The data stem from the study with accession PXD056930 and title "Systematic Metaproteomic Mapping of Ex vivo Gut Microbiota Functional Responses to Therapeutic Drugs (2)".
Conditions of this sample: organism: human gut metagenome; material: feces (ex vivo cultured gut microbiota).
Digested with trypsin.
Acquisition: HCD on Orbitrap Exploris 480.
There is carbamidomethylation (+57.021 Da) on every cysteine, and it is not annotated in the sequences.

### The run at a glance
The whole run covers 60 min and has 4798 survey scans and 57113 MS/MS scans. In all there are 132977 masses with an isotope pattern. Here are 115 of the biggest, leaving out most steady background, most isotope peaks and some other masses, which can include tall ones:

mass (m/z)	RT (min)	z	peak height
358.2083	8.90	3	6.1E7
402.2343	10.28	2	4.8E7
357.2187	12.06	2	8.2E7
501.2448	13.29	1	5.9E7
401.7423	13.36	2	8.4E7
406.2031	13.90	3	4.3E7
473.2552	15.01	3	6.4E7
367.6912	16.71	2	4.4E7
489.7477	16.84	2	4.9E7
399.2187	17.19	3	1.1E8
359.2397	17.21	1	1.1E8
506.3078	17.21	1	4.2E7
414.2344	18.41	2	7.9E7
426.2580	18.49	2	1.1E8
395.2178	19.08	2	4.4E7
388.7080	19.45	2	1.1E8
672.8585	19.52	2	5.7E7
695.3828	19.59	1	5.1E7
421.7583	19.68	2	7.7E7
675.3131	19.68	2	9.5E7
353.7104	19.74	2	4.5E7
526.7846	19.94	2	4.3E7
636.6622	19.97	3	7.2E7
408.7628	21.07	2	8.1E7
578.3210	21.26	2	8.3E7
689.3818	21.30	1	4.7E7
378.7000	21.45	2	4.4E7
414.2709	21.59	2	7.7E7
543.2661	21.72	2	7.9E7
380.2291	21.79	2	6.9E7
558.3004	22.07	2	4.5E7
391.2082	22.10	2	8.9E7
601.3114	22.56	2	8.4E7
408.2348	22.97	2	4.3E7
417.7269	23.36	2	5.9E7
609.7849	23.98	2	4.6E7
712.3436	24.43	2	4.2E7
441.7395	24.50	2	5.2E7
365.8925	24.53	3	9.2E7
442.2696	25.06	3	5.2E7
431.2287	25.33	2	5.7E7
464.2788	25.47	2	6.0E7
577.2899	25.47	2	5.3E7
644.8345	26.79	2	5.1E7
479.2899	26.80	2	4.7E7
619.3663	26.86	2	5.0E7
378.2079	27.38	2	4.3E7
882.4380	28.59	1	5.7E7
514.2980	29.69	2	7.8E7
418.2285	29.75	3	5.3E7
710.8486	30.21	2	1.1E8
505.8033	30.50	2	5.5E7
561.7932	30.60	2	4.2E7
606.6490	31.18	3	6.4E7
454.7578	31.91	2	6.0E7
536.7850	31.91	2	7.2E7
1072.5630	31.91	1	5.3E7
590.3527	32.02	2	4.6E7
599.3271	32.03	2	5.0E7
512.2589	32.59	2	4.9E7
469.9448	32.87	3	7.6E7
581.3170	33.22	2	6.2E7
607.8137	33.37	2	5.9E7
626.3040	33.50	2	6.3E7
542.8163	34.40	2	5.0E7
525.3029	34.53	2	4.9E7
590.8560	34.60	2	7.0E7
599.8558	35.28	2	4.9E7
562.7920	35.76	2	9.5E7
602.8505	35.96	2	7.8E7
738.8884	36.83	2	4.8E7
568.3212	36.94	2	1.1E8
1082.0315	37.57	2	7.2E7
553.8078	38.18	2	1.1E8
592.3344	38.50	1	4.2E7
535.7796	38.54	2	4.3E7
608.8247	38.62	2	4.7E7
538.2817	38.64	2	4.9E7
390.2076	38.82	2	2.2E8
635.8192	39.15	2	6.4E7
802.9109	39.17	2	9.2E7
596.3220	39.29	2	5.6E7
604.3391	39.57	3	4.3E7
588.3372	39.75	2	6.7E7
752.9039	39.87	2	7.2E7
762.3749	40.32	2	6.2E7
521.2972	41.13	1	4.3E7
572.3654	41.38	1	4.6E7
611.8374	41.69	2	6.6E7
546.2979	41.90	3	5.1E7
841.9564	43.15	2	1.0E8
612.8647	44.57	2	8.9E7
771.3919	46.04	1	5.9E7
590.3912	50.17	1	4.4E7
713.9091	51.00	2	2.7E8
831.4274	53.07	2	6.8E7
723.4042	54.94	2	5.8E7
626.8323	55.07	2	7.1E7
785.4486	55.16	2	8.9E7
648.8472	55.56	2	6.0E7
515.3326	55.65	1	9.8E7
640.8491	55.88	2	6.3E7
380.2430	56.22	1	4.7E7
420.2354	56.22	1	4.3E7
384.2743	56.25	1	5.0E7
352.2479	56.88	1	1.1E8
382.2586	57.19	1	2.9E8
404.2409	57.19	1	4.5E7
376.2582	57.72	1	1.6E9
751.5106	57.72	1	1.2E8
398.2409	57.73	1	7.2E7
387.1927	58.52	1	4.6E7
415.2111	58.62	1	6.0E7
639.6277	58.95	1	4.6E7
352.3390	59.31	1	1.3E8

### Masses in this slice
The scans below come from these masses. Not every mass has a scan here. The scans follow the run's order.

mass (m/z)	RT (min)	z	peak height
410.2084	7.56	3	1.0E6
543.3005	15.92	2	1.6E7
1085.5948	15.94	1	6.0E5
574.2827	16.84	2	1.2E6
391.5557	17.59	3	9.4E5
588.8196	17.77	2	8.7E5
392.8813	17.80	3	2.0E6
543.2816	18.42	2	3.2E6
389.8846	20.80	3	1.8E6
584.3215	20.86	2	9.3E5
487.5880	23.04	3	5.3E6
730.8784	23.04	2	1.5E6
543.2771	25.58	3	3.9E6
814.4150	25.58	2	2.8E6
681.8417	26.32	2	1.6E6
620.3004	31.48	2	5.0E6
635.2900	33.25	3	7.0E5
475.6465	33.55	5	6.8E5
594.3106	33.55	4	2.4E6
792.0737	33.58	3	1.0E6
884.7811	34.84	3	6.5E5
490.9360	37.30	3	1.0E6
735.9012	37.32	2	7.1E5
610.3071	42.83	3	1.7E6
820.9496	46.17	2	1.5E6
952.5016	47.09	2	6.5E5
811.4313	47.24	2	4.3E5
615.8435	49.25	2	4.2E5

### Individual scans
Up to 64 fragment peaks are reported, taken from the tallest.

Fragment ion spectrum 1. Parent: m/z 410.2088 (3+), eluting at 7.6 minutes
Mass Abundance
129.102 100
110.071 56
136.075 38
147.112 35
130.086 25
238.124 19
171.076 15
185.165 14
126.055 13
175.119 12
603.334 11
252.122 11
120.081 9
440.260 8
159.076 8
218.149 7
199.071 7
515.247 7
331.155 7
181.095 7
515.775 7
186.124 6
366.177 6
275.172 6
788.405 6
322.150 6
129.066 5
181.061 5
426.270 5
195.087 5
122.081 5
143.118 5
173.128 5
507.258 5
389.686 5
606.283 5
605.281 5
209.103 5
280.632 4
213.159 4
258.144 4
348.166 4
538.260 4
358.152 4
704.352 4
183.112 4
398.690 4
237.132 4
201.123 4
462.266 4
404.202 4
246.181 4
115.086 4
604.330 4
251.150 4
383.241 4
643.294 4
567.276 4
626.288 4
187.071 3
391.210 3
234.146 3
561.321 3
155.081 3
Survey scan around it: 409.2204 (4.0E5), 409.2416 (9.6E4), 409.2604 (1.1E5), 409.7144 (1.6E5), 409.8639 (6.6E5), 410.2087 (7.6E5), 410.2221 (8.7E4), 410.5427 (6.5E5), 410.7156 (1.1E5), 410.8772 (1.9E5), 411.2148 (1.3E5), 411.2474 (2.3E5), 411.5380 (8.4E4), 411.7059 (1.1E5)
Peak identities: y(1) 147.112; y(2) 246.181; y(3) 383.241; y(4) 440.260; y(7) 788.405; y(10) 2+ 515.775; b(2) 199.071; b(7) 626.288; y(1)-H2O 129.102; y(1)-NH3 130.086; y(10)-NH3 2+ 507.258; b(2)-H2O 181.061; a(2) 171.076; parent-H2O 3+ 404.202; int(YGH) 358.152; imm. H 110.071; imm. Y 136.075
Assignment: [Gln->pyro-Glu]-QSGGKGQYGHVK, probability 0.99

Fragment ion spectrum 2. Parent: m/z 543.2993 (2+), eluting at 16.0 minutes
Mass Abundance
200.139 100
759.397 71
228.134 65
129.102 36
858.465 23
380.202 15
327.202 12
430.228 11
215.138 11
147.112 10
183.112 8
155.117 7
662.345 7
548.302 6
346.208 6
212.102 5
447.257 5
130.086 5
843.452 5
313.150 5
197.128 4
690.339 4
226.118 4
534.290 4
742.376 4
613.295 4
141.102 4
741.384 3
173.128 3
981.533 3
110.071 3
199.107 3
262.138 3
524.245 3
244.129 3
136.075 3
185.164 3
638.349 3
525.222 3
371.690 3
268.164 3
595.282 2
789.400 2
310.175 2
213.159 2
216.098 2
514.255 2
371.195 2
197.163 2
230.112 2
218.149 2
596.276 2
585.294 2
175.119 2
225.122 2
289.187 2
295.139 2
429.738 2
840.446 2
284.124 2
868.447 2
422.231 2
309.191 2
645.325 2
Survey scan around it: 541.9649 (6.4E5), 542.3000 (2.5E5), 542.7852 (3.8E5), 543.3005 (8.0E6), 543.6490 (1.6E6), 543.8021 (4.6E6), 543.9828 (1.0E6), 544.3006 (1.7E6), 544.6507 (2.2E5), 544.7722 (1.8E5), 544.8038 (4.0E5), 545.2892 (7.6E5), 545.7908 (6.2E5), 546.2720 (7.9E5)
Peak identities: y(1) 147.112; y(2) 218.149; y(3) 289.187; y(4) 346.208; y(5) 447.257; y(6) 548.302; y(7) 662.345; y(8) 759.397; y(8) 2+ 380.202; y(9) 858.465; y(9) 2+ 429.738; b(2) 228.134; b(3) 327.202; b(9) 868.447; y(1)-H2O 129.102; y(1)-NH3 130.086; y(5)-NH3 430.228; y(7)-NH3 645.325; y(8)-H2O 741.384; y(8)-NH3 742.376; y(8)-H2O 2+ 371.195; y(8)-NH3 2+ 371.690; b(3)-H2O 309.191; b(3)-NH3 310.175; a(2) 200.139; parent-H2O 2+ 534.290; int(IV-CO) 185.164; int(VP) 197.128; int(PN) 212.102; int(IV) 213.159; int(NT) 216.098; int(TGA) 230.112; int(PNT-H2O) 295.139; int(PNT) 313.150
Assignment: NIVPNTTGAAK, probability 0.99

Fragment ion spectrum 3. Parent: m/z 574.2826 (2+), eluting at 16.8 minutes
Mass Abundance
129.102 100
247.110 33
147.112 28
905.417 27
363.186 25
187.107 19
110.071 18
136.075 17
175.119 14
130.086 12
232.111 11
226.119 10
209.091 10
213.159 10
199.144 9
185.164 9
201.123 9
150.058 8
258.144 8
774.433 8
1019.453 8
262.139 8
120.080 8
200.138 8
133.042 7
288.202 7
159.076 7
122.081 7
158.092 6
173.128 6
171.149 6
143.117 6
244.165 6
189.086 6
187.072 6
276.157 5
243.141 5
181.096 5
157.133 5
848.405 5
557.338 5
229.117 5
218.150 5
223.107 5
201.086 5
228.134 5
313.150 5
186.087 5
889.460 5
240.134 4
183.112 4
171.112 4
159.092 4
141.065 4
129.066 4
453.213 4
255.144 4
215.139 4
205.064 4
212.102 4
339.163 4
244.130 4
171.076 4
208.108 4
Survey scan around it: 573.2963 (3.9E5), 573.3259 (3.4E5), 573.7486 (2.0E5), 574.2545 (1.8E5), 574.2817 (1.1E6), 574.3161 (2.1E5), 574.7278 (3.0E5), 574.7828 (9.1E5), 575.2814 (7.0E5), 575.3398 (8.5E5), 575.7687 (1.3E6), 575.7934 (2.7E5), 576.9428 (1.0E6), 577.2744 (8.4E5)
Peak identities: y(1) 147.112; y(2) 276.157; y(7) 905.417; y(7) 2+ 453.213; y(8) 1019.453; b(2) 243.141; y(1)-H2O 129.102; y(1)-NH3 130.086; y(2)-H2O 258.144; b(2)-NH3 226.119; imm. W 159.092
Assignment: KNPNTWMEK, probability 0.70

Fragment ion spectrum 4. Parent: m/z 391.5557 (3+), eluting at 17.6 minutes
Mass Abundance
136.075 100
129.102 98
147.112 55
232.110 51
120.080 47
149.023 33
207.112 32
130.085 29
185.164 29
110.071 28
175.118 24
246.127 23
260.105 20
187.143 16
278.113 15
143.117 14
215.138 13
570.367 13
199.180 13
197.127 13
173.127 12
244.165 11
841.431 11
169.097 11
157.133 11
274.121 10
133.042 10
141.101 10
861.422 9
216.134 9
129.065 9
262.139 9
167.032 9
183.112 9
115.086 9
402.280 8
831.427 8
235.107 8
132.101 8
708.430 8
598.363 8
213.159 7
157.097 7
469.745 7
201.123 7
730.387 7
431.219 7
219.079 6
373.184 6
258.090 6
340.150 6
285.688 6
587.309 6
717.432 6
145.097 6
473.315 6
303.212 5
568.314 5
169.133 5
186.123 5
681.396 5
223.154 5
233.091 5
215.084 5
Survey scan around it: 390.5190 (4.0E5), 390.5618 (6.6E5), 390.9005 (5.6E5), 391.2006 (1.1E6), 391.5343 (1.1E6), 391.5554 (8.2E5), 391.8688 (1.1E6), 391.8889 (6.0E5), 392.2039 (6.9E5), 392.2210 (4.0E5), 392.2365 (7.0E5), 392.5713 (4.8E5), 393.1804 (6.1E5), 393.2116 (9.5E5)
Peak identities: y(1) 147.112; y(2) 262.139; y(8) 861.422; y(8) 2+ 431.219; b(2) 213.159; y(1)-H2O 129.102; y(1)-NH3 130.085; a(2) 185.164
Assignment: VIVGADKIDDK, probability 0.90

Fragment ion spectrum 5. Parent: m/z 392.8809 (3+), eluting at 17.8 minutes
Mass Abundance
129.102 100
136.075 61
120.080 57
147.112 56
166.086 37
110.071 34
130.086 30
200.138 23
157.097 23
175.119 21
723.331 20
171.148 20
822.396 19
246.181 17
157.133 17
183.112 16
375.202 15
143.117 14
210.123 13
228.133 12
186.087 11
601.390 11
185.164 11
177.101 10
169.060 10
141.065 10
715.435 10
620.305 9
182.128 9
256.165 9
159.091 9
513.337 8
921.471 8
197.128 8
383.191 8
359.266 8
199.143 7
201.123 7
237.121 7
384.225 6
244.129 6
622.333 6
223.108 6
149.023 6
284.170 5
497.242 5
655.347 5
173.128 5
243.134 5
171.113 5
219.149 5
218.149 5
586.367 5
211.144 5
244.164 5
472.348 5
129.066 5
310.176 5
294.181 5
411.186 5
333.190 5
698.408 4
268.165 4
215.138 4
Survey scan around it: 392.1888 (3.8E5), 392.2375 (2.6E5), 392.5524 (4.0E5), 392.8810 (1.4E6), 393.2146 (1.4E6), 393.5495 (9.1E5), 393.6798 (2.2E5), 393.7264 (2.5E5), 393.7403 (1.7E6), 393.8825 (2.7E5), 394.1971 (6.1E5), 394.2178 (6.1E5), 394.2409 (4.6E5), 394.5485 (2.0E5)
Peak identities: y(1) 147.112; y(6) 723.331; y(7) 822.396; y(8) 921.471; b(2) 157.097; b(3) 256.165; y(1)-NH3 130.086; y(2)-H2O 244.129; a(2) 129.102
Assignment: VGVVVSDKMDK, probability 0.99

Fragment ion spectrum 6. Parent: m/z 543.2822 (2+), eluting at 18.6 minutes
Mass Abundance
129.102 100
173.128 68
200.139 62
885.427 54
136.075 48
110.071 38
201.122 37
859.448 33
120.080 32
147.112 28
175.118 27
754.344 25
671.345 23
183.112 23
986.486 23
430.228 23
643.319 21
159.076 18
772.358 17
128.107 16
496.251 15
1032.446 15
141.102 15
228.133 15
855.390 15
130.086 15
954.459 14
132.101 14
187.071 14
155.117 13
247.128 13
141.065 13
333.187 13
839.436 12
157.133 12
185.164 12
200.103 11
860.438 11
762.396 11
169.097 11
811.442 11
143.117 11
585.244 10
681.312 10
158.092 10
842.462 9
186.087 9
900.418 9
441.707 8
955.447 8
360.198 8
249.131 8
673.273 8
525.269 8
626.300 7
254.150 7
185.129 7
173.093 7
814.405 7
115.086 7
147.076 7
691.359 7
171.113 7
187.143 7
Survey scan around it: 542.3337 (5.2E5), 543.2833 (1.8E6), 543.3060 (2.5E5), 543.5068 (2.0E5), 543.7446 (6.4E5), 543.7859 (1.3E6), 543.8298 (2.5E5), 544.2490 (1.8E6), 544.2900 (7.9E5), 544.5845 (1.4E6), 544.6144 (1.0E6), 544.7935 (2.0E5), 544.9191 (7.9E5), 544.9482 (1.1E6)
Peak identities: y(1) 132.101; y(2) 247.128; y(7) 814.405; y(9) 986.486; b(2) 201.122; b(6) 671.345; b(8) 839.436; b(9) 954.459; b(2)-H2O 183.112; b(3)-H2O 254.150; a(2) 173.128; a(8) 811.442
Assignment: VTAERNPADL, probability 0.99

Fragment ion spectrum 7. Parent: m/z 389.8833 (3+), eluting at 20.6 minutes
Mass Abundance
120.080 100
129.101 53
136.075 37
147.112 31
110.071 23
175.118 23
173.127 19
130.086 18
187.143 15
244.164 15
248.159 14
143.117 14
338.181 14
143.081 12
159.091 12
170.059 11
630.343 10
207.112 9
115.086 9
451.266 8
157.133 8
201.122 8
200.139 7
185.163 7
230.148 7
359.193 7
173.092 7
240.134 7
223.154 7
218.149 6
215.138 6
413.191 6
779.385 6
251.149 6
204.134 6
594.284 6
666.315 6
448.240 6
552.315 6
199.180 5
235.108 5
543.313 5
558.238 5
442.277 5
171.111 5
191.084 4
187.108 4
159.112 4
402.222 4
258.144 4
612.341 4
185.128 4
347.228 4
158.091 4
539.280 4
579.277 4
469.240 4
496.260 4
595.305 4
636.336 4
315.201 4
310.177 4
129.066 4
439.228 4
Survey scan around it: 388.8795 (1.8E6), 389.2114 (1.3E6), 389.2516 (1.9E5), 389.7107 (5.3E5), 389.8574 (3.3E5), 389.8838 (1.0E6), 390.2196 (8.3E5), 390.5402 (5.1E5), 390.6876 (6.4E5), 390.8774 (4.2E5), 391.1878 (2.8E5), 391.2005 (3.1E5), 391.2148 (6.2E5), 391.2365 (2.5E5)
Peak identities: y(1) 147.112; y(2) 248.159; y(4) 448.240; y(7) 2+ 359.193; b(2) 201.122; b(3) 338.181; b(4) 451.266; b(6) 2+ 310.177; y(1)-H2O 129.101; y(1)-NH3 130.086; y(2)-H2O 230.148; a(2) 173.127; imm. H 110.071
Assignment: SLHIPATAETK, probability 0.99

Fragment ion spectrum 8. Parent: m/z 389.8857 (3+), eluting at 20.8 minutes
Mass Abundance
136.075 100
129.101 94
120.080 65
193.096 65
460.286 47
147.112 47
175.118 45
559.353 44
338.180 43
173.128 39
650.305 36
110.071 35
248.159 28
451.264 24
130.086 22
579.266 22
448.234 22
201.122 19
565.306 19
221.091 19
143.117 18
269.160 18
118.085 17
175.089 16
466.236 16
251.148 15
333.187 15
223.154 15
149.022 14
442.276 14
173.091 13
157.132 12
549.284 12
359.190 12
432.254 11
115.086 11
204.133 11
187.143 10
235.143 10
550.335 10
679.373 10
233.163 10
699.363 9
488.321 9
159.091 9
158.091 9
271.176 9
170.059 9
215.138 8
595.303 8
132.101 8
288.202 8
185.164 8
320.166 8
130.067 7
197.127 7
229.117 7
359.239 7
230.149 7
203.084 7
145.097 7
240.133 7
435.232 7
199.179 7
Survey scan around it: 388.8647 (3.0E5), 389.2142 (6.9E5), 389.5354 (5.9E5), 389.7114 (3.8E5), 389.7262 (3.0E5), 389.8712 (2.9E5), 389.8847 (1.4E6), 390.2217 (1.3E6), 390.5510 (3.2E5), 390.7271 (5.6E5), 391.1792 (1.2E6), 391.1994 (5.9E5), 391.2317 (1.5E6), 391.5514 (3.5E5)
The same precursor as scan 7 and at about the same time. Shared peaks include scan 7's b(2), b(3), b(4), y(1), y(2), y(4) and y(7) 2+.
Peak identities: y(1) 147.112; y(2) 248.159; y(4) 448.234; y(5) 549.284; y(7) 2+ 359.190; b(2) 201.122; b(3) 338.180; b(4) 451.264; y(1)-H2O 129.101; y(1)-NH3 130.086; y(2)-H2O 230.149; y(7)-H2O 699.363; b(3)-H2O 320.166; a(2) 173.128; imm. H 110.071
Assignment: SLHIPATAETK, probability 0.99

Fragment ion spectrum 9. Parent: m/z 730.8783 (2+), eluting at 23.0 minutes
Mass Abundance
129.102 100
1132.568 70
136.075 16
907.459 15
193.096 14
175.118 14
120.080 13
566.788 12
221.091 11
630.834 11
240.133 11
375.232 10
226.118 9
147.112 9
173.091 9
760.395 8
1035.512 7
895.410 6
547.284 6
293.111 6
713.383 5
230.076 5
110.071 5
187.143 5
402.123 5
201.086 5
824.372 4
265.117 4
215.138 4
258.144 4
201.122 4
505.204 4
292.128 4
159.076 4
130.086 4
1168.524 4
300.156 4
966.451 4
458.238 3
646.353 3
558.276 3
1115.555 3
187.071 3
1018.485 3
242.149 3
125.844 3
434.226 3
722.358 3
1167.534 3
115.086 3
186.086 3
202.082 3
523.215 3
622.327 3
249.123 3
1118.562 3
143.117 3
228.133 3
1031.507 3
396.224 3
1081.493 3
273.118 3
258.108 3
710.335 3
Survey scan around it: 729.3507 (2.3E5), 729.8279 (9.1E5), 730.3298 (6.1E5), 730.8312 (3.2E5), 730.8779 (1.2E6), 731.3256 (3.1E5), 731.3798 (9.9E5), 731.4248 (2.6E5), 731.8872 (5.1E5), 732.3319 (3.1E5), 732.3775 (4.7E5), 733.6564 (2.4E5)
Peak identities: y(1) 175.118; y(3) 375.232; y(5) 547.284; y(6) 646.353; y(7) 760.395; y(8) 907.459; y(9) 1035.512; y(10) 1132.568; y(10) 2+ 566.788; y(11) 2+ 630.834; b(2) 201.086; y(9)-NH3 1018.485; y(10)-NH3 1115.555; y(10)-NH3 2+ 558.276; y(11)-NH3 2+ 622.327; a(2) 173.091; parent-NH3 2+ 722.358; imm. F 120.080
Assignment: AEKPQFNVGDTVR, probability 0.99
Probably mixed in: GYASNAANFEDTAK (2+, m/z 729.83): y(1) 147.112; b(2) 221.091; b(3) 292.128; y(4) 434.226; y(6) 710.335; y(7) 824.372; y(8) 895.410; y(9) 966.451

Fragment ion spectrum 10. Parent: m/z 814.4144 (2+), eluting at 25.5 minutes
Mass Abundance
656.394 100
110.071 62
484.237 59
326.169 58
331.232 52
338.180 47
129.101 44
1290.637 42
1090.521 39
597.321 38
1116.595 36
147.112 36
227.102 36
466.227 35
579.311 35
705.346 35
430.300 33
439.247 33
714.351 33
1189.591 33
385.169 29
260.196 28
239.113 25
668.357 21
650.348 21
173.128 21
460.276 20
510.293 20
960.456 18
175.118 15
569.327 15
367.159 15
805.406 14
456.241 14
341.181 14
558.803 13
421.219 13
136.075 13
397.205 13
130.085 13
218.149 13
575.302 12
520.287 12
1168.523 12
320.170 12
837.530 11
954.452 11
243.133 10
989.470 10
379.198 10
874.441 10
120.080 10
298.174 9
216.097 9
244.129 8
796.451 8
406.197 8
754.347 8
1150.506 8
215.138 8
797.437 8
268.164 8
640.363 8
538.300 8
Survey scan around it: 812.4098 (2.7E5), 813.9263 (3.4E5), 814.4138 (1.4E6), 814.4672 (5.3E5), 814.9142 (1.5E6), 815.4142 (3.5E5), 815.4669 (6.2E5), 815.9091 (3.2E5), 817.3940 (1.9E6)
Peak identities: y(1) 147.112; y(2) 260.196; y(4) 460.276; y(5) 575.302; y(8) 874.441; y(9) 989.470; y(10) 1090.521; y(11) 1189.591; y(12) 1290.637; y(13) 2+ 714.351; b(3) 338.180; b(5) 538.300; b(9) 954.452; y(1)-H2O 129.101; y(1)-NH3 130.085; y(13)-H2O 2+ 705.346; b(3)-H2O 320.170; b(4)-H2O 421.219; b(5)-H2O 520.287; a(2) 173.128; parent-H2O 2+ 805.406; imm. H 110.071
Assignment: TVHTVTDEAVDAELK, probability 0.98

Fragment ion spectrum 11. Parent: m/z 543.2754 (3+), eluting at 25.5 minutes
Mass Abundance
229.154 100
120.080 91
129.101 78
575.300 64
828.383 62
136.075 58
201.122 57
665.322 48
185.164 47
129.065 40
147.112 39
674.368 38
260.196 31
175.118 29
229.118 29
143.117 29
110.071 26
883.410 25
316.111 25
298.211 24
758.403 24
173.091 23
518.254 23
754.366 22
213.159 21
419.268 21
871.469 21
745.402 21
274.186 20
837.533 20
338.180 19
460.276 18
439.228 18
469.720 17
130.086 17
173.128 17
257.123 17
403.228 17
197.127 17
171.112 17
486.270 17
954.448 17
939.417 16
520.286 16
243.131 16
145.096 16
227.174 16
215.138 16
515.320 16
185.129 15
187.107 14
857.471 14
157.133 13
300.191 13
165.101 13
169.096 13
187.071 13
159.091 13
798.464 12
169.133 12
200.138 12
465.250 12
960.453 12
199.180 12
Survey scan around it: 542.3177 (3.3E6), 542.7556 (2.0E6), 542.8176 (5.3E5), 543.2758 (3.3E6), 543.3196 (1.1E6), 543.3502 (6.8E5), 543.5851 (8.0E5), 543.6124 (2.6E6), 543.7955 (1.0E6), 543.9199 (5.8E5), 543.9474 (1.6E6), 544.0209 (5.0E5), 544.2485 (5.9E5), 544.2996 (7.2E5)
The same neutral mass as scan 10, in a different charge state and at about the same time. The peaks in common include scan 10's b(3), b(9), y(1), y(2), y(4) and y(5).
Peak identities: y(1) 147.112; y(2) 260.196; y(4) 460.276; y(5) 575.300; y(6) 674.368; y(7) 745.402; b(2) 201.122; b(3) 338.180; b(4) 439.228; b(7) 754.366; b(8) 883.410; b(9) 954.448; y(1)-H2O 129.101; y(1)-NH3 130.086; b(5)-H2O 520.286; b(10)-H2O 2+ 518.254; a(2) 173.128; int(DEA) 316.111; imm. H 110.071
Assignment: TVHTVTDEAVDAELK, probability 0.99

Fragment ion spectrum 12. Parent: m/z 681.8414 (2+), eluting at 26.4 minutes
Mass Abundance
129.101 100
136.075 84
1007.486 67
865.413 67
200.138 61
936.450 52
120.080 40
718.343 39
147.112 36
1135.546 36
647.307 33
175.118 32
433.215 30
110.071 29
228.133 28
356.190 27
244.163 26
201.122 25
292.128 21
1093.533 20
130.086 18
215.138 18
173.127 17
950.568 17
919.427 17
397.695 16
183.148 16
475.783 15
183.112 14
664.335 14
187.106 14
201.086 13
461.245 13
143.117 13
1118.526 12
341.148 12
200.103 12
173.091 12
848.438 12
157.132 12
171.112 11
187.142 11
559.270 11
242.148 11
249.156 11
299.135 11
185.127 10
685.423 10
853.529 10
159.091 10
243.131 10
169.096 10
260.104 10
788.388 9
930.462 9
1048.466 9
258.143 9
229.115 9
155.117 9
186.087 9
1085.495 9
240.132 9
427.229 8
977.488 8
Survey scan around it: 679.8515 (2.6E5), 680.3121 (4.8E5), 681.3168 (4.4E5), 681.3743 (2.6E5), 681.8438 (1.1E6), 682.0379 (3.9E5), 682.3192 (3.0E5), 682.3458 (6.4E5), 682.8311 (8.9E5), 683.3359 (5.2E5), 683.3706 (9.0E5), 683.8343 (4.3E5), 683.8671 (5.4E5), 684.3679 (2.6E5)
Peak identities: y(1) 175.118; y(4) 461.245; y(6) 647.307; y(7) 718.343; y(8) 865.413; y(9) 936.450; y(10) 1007.486; y(11) 1135.546; b(2) 228.133; b(3) 356.190; b(4) 427.229; y(9)-NH3 919.427; y(11)-NH3 1118.526; y(11)-H2O 2+ 559.270; a(2) 200.138; int(QA) 200.103; int(LQ) 242.148; imm. F 120.080
Assignment: NLQAAFAGESQAR, probability 0.99

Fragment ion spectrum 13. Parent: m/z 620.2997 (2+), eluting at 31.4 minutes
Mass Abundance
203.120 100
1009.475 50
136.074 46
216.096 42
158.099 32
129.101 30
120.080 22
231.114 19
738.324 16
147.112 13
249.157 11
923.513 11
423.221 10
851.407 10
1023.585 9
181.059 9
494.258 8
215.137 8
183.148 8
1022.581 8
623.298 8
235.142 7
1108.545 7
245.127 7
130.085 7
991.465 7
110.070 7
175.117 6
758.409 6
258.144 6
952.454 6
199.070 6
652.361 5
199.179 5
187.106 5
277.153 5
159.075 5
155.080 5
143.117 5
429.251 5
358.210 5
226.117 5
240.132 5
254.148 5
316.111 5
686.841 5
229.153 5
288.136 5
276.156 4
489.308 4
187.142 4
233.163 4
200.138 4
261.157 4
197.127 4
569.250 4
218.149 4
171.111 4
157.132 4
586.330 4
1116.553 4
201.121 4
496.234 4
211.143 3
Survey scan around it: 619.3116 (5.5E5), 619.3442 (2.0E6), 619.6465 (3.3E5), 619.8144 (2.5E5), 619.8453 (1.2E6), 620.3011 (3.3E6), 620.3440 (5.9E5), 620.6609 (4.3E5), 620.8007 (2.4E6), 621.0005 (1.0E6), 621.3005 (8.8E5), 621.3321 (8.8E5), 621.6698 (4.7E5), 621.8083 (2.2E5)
Peak identities: y(1) 147.112; y(2) 276.156; y(3) 423.221; y(4) 494.258; y(5) 623.298; y(6) 738.324; y(7) 851.407; y(8) 952.454; y(9) 1009.475; y(10) 1108.545; b(2) 231.114; b(3) 288.136; y(1)-H2O 129.101; y(1)-NH3 130.085; y(2)-H2O 258.144; y(9)-H2O 991.465; y(9)-H2O 2+ 496.234; a(2) 203.120; int(GT) 159.075; int(TI-CO) 187.142; int(TI-H2O) 197.127; int(TI) 215.137; int(DEA) 316.111; imm. F 120.080
Assignment: MVGTIDEAFEK, probability 0.99

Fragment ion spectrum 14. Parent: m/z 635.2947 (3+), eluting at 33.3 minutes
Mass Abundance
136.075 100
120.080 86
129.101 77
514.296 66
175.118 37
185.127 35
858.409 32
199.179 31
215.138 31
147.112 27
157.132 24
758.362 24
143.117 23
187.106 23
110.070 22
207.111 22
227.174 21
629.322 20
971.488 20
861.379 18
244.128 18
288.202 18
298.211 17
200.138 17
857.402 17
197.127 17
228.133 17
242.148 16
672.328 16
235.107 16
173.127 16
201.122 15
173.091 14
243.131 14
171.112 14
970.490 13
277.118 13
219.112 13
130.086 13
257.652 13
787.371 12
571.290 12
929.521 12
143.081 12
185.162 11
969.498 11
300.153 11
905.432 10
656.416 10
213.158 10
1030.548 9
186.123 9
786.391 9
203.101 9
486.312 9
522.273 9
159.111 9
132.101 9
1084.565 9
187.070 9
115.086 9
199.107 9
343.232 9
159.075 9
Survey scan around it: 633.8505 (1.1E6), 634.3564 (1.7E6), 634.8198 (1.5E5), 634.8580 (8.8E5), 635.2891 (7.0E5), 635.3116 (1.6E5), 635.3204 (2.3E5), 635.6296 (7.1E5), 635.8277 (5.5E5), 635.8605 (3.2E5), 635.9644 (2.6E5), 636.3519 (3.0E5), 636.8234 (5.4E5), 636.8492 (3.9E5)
Peak identities: y(1) 175.118; y(2) 288.202; y(4) 514.296; y(4) 2+ 257.652; y(5) 629.322; y(6) 758.362; y(7) 905.432; int(GVA) 228.133; imm. F 120.080; imm. Y 136.075
Assignment: YKDGVAYDSFEDPELR, probability 0.90

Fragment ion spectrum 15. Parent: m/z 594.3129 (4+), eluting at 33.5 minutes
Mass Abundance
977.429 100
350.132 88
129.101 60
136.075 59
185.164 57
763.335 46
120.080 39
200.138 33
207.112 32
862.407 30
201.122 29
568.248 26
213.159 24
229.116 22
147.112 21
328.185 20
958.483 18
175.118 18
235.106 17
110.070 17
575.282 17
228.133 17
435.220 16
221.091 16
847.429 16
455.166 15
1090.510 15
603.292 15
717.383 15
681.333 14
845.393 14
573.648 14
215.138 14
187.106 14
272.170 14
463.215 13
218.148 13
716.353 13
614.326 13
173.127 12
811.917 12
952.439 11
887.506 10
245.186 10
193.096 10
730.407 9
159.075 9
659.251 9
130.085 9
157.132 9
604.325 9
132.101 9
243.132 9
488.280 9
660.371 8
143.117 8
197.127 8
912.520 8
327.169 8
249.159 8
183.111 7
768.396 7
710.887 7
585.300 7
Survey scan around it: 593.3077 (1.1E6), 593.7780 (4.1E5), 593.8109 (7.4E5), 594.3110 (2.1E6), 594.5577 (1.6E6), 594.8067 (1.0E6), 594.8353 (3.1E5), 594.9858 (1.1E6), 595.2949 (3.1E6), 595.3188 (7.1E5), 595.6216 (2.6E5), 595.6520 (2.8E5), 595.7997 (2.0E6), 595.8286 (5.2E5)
Peak identities: y(1) 147.112; y(2) 218.148; y(7) 730.407; y(12) 2+ 660.371; y(13) 2+ 710.887; y(14) 2+ 768.396; y(15) 2+ 811.917; y(16) 2+ 847.429; b(4) 455.166; b(5) 568.248; b(6) 681.333; y(1)-H2O 129.101; y(1)-NH3 130.085; y(2)-H2O 200.138; y(2)-NH3 201.122; y(9)-NH3 912.520; imm. H 110.070; imm. F 120.080
Assignment: AMHDIIASDTFDKAKAEAQIAK, probability 0.90
Probably mixed in: VLDVCDALER (2+, m/z 595.30): y(1) 175.118; b(2) 213.159; b(3) 328.185; y(4) 488.280; y(6) 763.335; y(7) 862.407; y(8) 977.429; y(9) 1090.510

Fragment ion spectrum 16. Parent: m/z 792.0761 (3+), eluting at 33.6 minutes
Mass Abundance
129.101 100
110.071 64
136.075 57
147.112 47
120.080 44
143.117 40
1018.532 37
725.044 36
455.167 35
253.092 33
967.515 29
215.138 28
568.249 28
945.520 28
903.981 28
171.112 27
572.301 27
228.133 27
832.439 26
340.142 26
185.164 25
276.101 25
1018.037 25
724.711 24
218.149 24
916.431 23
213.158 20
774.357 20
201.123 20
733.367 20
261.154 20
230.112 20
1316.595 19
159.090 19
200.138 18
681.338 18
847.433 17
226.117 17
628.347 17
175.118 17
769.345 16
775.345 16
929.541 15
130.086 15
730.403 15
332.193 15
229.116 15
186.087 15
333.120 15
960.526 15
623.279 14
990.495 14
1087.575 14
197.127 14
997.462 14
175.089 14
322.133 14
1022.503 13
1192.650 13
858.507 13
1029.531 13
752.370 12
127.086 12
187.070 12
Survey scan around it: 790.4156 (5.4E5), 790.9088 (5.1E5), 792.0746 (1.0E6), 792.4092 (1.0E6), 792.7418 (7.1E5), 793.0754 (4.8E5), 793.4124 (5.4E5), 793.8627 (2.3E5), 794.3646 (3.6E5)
The same neutral mass as scan 15, at another charge and at about the same time. Shared peaks include scan 15's b(4), b(5), b(6), y(1), y(2), y(7) and y(16) 2+.
Peak identities: y(1) 147.112; y(2) 218.149; y(7) 730.403; y(8) 858.507; y(9) 929.541; y(16) 2+ 847.433; y(17) 2+ 903.981; y(18) 2+ 960.526; y(19) 2+ 1018.037; y(20) 3+ 724.711; b(3) 340.142; b(4) 455.167; b(5) 568.249; b(6) 681.338; b(7) 752.370; b(19) 2+ 1022.503; y(1)-H2O 129.101; y(1)-NH3 130.086; y(2)-H2O 200.138; y(2)-NH3 201.123; b(3)-H2O 322.133; a(2) 175.089; imm. H 110.071; imm. F 120.080; y(20) 3+ 13C 725.044; y(19) 2+ 13C 1018.532
Assignment: AMHDIIASDTFDKAKAEAQIAK, probability 0.99

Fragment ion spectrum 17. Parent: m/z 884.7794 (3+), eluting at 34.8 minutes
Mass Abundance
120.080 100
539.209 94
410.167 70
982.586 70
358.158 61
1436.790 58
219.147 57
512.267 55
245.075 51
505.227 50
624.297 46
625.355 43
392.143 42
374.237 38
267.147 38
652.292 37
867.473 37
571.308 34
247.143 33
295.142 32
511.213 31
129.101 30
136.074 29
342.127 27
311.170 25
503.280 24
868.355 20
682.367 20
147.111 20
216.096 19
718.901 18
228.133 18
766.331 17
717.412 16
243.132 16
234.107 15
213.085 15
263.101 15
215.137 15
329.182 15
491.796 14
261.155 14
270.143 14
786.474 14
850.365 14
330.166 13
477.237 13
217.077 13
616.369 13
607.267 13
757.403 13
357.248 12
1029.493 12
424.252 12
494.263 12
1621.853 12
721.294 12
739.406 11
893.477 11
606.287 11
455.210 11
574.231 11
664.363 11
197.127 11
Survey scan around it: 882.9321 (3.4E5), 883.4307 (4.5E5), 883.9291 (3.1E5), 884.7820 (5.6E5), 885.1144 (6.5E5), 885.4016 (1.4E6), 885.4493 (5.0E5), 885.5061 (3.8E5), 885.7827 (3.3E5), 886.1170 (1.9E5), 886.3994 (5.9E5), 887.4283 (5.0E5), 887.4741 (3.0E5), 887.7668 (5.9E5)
Peak identities: y(1) 147.111; y(3) 357.248; y(7) 786.474; y(9) 982.586; y(9) 2+ 491.796; y(13) 1436.790; y(13) 2+ 718.901; y(15) 1621.853; b(2) 247.143; y(1)-H2O 129.101; b(8)-H2O 850.365; a(2) 219.147; int(EKA-H2O) 311.170; int(EKA) 329.182; int(VTE) 330.166; int(PDE) 342.127; int(DEL) 358.158; int(PDEL) 455.210; imm. F 120.080; imm. Y 136.074
Assignment: VFSSSCTVYGQPDELPVTEKAPIK, probability 0.90

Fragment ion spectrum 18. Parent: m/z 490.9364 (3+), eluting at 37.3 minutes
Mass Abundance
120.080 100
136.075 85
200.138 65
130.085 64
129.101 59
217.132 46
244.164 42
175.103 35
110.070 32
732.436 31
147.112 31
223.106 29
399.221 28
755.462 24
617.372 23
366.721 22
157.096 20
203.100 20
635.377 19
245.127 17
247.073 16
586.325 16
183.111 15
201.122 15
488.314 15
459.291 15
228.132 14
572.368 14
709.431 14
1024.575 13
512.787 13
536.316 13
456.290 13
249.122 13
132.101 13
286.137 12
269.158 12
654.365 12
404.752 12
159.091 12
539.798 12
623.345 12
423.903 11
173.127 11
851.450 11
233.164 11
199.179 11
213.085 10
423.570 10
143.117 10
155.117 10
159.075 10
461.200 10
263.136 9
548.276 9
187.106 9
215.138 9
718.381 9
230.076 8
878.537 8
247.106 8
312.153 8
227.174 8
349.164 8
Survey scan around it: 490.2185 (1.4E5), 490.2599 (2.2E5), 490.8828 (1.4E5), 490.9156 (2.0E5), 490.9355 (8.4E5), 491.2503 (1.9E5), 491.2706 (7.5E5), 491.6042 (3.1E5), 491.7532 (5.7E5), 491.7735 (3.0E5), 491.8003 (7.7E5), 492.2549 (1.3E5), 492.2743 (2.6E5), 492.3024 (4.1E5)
Peak identities: y(1) 147.112; y(5) 459.291; y(6) 572.368; y(7) 709.431; y(8) 2+ 404.752; y(10) 1024.575; y(10) 2+ 512.787; y(11) 2+ 586.325; y(12) 3+ 423.570; b(2) 203.100; b(5) 548.276; y(1)-H2O 129.101; y(1)-NH3 130.085; y(2)-H2O 200.138; y(2)-NH3 201.122; a(2) 175.103; int(PFTD) 461.200; imm. H 110.070; imm. F 120.080; y(12) 3+ 13C 423.903
Assignment: TTPFTDVHIALGAK, probability 0.99

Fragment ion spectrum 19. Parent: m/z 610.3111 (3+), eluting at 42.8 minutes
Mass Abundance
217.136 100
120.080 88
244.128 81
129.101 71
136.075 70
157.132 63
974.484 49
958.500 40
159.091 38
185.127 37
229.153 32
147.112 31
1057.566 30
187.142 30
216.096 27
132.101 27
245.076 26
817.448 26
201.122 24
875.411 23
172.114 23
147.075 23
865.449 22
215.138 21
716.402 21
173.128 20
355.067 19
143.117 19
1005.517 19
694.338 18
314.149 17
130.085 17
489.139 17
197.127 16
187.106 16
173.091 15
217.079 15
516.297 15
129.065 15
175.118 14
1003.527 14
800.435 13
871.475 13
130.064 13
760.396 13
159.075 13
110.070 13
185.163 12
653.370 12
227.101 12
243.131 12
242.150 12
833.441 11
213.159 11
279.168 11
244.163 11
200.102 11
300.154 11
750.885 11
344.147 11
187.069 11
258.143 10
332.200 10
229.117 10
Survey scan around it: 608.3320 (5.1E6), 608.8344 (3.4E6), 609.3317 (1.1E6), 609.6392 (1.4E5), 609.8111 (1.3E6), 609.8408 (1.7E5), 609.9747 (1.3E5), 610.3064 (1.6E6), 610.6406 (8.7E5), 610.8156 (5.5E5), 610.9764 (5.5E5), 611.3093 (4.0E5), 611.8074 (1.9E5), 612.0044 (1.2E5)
Peak identities: y(1) 147.112; y(5) 653.370; y(6) 800.435; y(7) 871.475; y(8) 958.500; y(9) 1057.566; b(2) 185.127; b(3) 300.154; y(1)-H2O 129.101; y(1)-NH3 130.085; y(2)-NH3 258.143; a(2) 157.132; int(DEED) 489.139; imm. H 110.070; imm. F 120.080
Assignment: LADEEDVVSAFHQLQK, probability 0.99

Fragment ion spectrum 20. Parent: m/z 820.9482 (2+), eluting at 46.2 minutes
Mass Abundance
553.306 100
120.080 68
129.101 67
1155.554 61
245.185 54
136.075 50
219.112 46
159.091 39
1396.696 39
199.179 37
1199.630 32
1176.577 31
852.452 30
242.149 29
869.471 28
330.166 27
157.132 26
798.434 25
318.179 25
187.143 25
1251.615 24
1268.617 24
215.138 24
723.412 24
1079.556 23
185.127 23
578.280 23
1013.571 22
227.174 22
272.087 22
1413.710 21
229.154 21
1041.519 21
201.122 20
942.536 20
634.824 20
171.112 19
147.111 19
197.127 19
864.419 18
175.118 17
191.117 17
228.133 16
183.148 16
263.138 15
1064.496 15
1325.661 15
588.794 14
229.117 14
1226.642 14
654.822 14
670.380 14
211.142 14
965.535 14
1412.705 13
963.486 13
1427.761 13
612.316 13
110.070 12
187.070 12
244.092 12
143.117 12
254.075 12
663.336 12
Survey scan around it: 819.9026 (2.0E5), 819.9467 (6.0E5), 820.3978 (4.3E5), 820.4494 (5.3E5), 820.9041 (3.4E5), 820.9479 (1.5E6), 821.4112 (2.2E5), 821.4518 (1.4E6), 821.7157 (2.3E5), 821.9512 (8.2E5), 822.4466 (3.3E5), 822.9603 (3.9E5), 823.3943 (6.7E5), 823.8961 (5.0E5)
Peak identities: y(2) 245.185; b(6) 670.380; b(7) 798.434; b(8) 869.471; b(10) 1041.519; b(11) 1155.554; b(11) 2+ 578.280; b(12) 2+ 634.824; b(13) 1325.661; b(13) 2+ 663.336; b(14) 1396.696; y(2)-H2O 227.174; y(13)-H2O 1268.617; b(8)-NH3 852.452; b(12)-NH3 1251.615; b(13)-NH3 2+ 654.822; int(IGA) 242.149; int(AGD) 244.092
Assignment: KLLDEAQAGDNIGALL, probability 0.99

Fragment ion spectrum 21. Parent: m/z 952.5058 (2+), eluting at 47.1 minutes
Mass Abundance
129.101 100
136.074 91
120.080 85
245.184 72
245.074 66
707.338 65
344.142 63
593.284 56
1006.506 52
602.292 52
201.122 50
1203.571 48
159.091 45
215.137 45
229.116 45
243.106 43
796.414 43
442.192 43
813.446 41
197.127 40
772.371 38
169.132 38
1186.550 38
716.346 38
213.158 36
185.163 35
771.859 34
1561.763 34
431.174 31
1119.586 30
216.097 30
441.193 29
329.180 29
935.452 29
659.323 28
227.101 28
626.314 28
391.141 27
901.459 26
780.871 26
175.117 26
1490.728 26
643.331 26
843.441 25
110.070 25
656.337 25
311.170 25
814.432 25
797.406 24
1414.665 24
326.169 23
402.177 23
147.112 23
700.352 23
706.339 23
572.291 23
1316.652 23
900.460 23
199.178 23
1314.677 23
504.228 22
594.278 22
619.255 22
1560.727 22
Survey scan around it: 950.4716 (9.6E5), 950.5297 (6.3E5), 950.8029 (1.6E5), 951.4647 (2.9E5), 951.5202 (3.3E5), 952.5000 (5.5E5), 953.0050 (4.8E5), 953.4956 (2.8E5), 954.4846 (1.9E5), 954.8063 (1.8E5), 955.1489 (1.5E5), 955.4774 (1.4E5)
Peak identities: y(2) 245.184; b(2) 216.097; b(3) 329.180; b(5) 572.291; b(6) 643.331; b(7) 700.352; b(8) 813.446; b(9) 900.460; b(12) 1203.571; b(12) 2+ 602.292; b(13) 1316.652; b(14) 2+ 716.346; b(15) 1560.727; b(15) 2+ 780.871; y(13)-H2O 1314.677; b(3)-H2O 311.170; b(6)-NH3 626.314; b(8)-NH3 796.414; b(12)-NH3 1186.550; b(12)-H2O 2+ 593.284; b(14)-NH3 1414.665; b(14)-H2O 2+ 707.338; b(15)-H2O 2+ 771.859; int(DID) 344.142; int(STSD) 391.141; int(SDID) 431.174
Assignment: QSLKDAGLSTSDIDEVIL, probability 0.90

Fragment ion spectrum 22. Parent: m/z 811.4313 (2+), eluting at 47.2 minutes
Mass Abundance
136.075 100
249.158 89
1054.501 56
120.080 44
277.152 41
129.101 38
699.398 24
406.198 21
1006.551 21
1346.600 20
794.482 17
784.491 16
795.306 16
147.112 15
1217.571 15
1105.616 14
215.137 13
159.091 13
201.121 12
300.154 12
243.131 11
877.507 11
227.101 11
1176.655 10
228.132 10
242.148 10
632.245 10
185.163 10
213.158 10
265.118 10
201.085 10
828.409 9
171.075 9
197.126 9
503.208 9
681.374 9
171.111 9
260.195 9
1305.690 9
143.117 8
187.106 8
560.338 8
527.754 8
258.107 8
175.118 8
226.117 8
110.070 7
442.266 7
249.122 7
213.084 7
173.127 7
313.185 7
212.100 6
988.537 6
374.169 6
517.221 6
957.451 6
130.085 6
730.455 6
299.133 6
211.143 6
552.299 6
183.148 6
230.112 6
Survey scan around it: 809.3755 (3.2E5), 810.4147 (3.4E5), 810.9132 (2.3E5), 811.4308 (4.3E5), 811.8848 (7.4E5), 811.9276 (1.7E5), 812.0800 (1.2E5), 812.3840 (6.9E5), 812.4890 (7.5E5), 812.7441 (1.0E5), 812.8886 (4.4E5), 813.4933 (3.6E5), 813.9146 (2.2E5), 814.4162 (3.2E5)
Peak identities: y(1) 147.112; y(2) 260.195; y(6) 560.338; y(9) 877.507; y(10) 1006.551; y(11) 1105.616; y(12) 1176.655; y(13) 1305.690; b(5) 517.221; y(1)-H2O 129.101; y(1)-NH3 130.085; y(10)-H2O 988.537; b(2)-H2O 171.075; b(3)-H2O 299.133; imm. F 120.080
Assignment: STQEAVEFAVAASALK, probability 0.90

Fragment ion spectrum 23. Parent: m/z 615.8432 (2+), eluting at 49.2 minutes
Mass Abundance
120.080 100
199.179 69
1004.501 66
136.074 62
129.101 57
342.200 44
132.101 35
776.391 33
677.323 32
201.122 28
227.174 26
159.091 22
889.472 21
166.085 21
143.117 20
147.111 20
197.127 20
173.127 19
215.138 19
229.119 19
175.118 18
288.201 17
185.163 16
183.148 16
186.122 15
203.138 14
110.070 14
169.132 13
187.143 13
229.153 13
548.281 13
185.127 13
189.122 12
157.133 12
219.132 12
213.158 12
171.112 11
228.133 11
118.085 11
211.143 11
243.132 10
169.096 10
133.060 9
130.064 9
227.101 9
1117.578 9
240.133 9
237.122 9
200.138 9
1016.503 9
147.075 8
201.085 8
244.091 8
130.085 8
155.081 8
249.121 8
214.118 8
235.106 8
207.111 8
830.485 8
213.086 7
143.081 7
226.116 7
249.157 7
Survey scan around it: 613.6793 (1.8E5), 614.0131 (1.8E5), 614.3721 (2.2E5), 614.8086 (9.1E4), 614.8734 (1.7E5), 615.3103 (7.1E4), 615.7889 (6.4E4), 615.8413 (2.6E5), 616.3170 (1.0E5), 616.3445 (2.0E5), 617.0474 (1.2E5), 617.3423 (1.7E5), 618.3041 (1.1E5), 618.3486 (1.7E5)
Peak identities: y(1) 175.118; y(2) 288.201; y(4) 548.281; y(5) 677.323; y(6) 776.391; y(7) 889.472; y(8) 1004.501; y(9) 1117.578; b(2) 227.174; b(3) 342.200; a(2) 199.179
Assignment: LLDLVEMEIR, probability 0.99

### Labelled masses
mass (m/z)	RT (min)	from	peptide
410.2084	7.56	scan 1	[Gln->pyro-Glu]-QSGGKGQYGHVK
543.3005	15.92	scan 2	NIVPNTTGAAK
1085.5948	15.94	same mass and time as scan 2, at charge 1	NIVPNTTGAAK
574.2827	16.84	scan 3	KNPNTWMEK (uncertain)
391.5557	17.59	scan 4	VIVGADKIDDK
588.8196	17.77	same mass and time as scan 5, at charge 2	VGVVVSDKMDK
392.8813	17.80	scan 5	VGVVVSDKMDK
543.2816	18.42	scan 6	VTAERNPADL
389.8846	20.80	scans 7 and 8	SLHIPATAETK
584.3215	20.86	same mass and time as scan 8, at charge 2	SLHIPATAETK
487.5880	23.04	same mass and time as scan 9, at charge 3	AEKPQFNVGDTVR
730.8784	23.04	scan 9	AEKPQFNVGDTVR
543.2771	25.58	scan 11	TVHTVTDEAVDAELK
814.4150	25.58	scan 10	TVHTVTDEAVDAELK
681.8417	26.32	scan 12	NLQAAFAGESQAR
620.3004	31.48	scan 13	MVGTIDEAFEK
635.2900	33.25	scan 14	YKDGVAYDSFEDPELR
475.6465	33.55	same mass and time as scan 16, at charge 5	AMHDIIASDTFDKAKAEAQIAK
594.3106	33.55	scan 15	AMHDIIASDTFDKAKAEAQIAK
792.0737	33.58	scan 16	AMHDIIASDTFDKAKAEAQIAK
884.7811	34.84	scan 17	VFSSSCTVYGQPDELPVTEKAPIK
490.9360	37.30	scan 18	TTPFTDVHIALGAK
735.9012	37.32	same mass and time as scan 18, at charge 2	TTPFTDVHIALGAK
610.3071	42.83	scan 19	LADEEDVVSAFHQLQK
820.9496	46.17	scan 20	KLLDEAQAGDNIGALL
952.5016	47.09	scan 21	QSLKDAGLSTSDIDEVIL
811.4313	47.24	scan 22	STQEAVEFAVAASALK
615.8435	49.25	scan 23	LLDLVEMEIR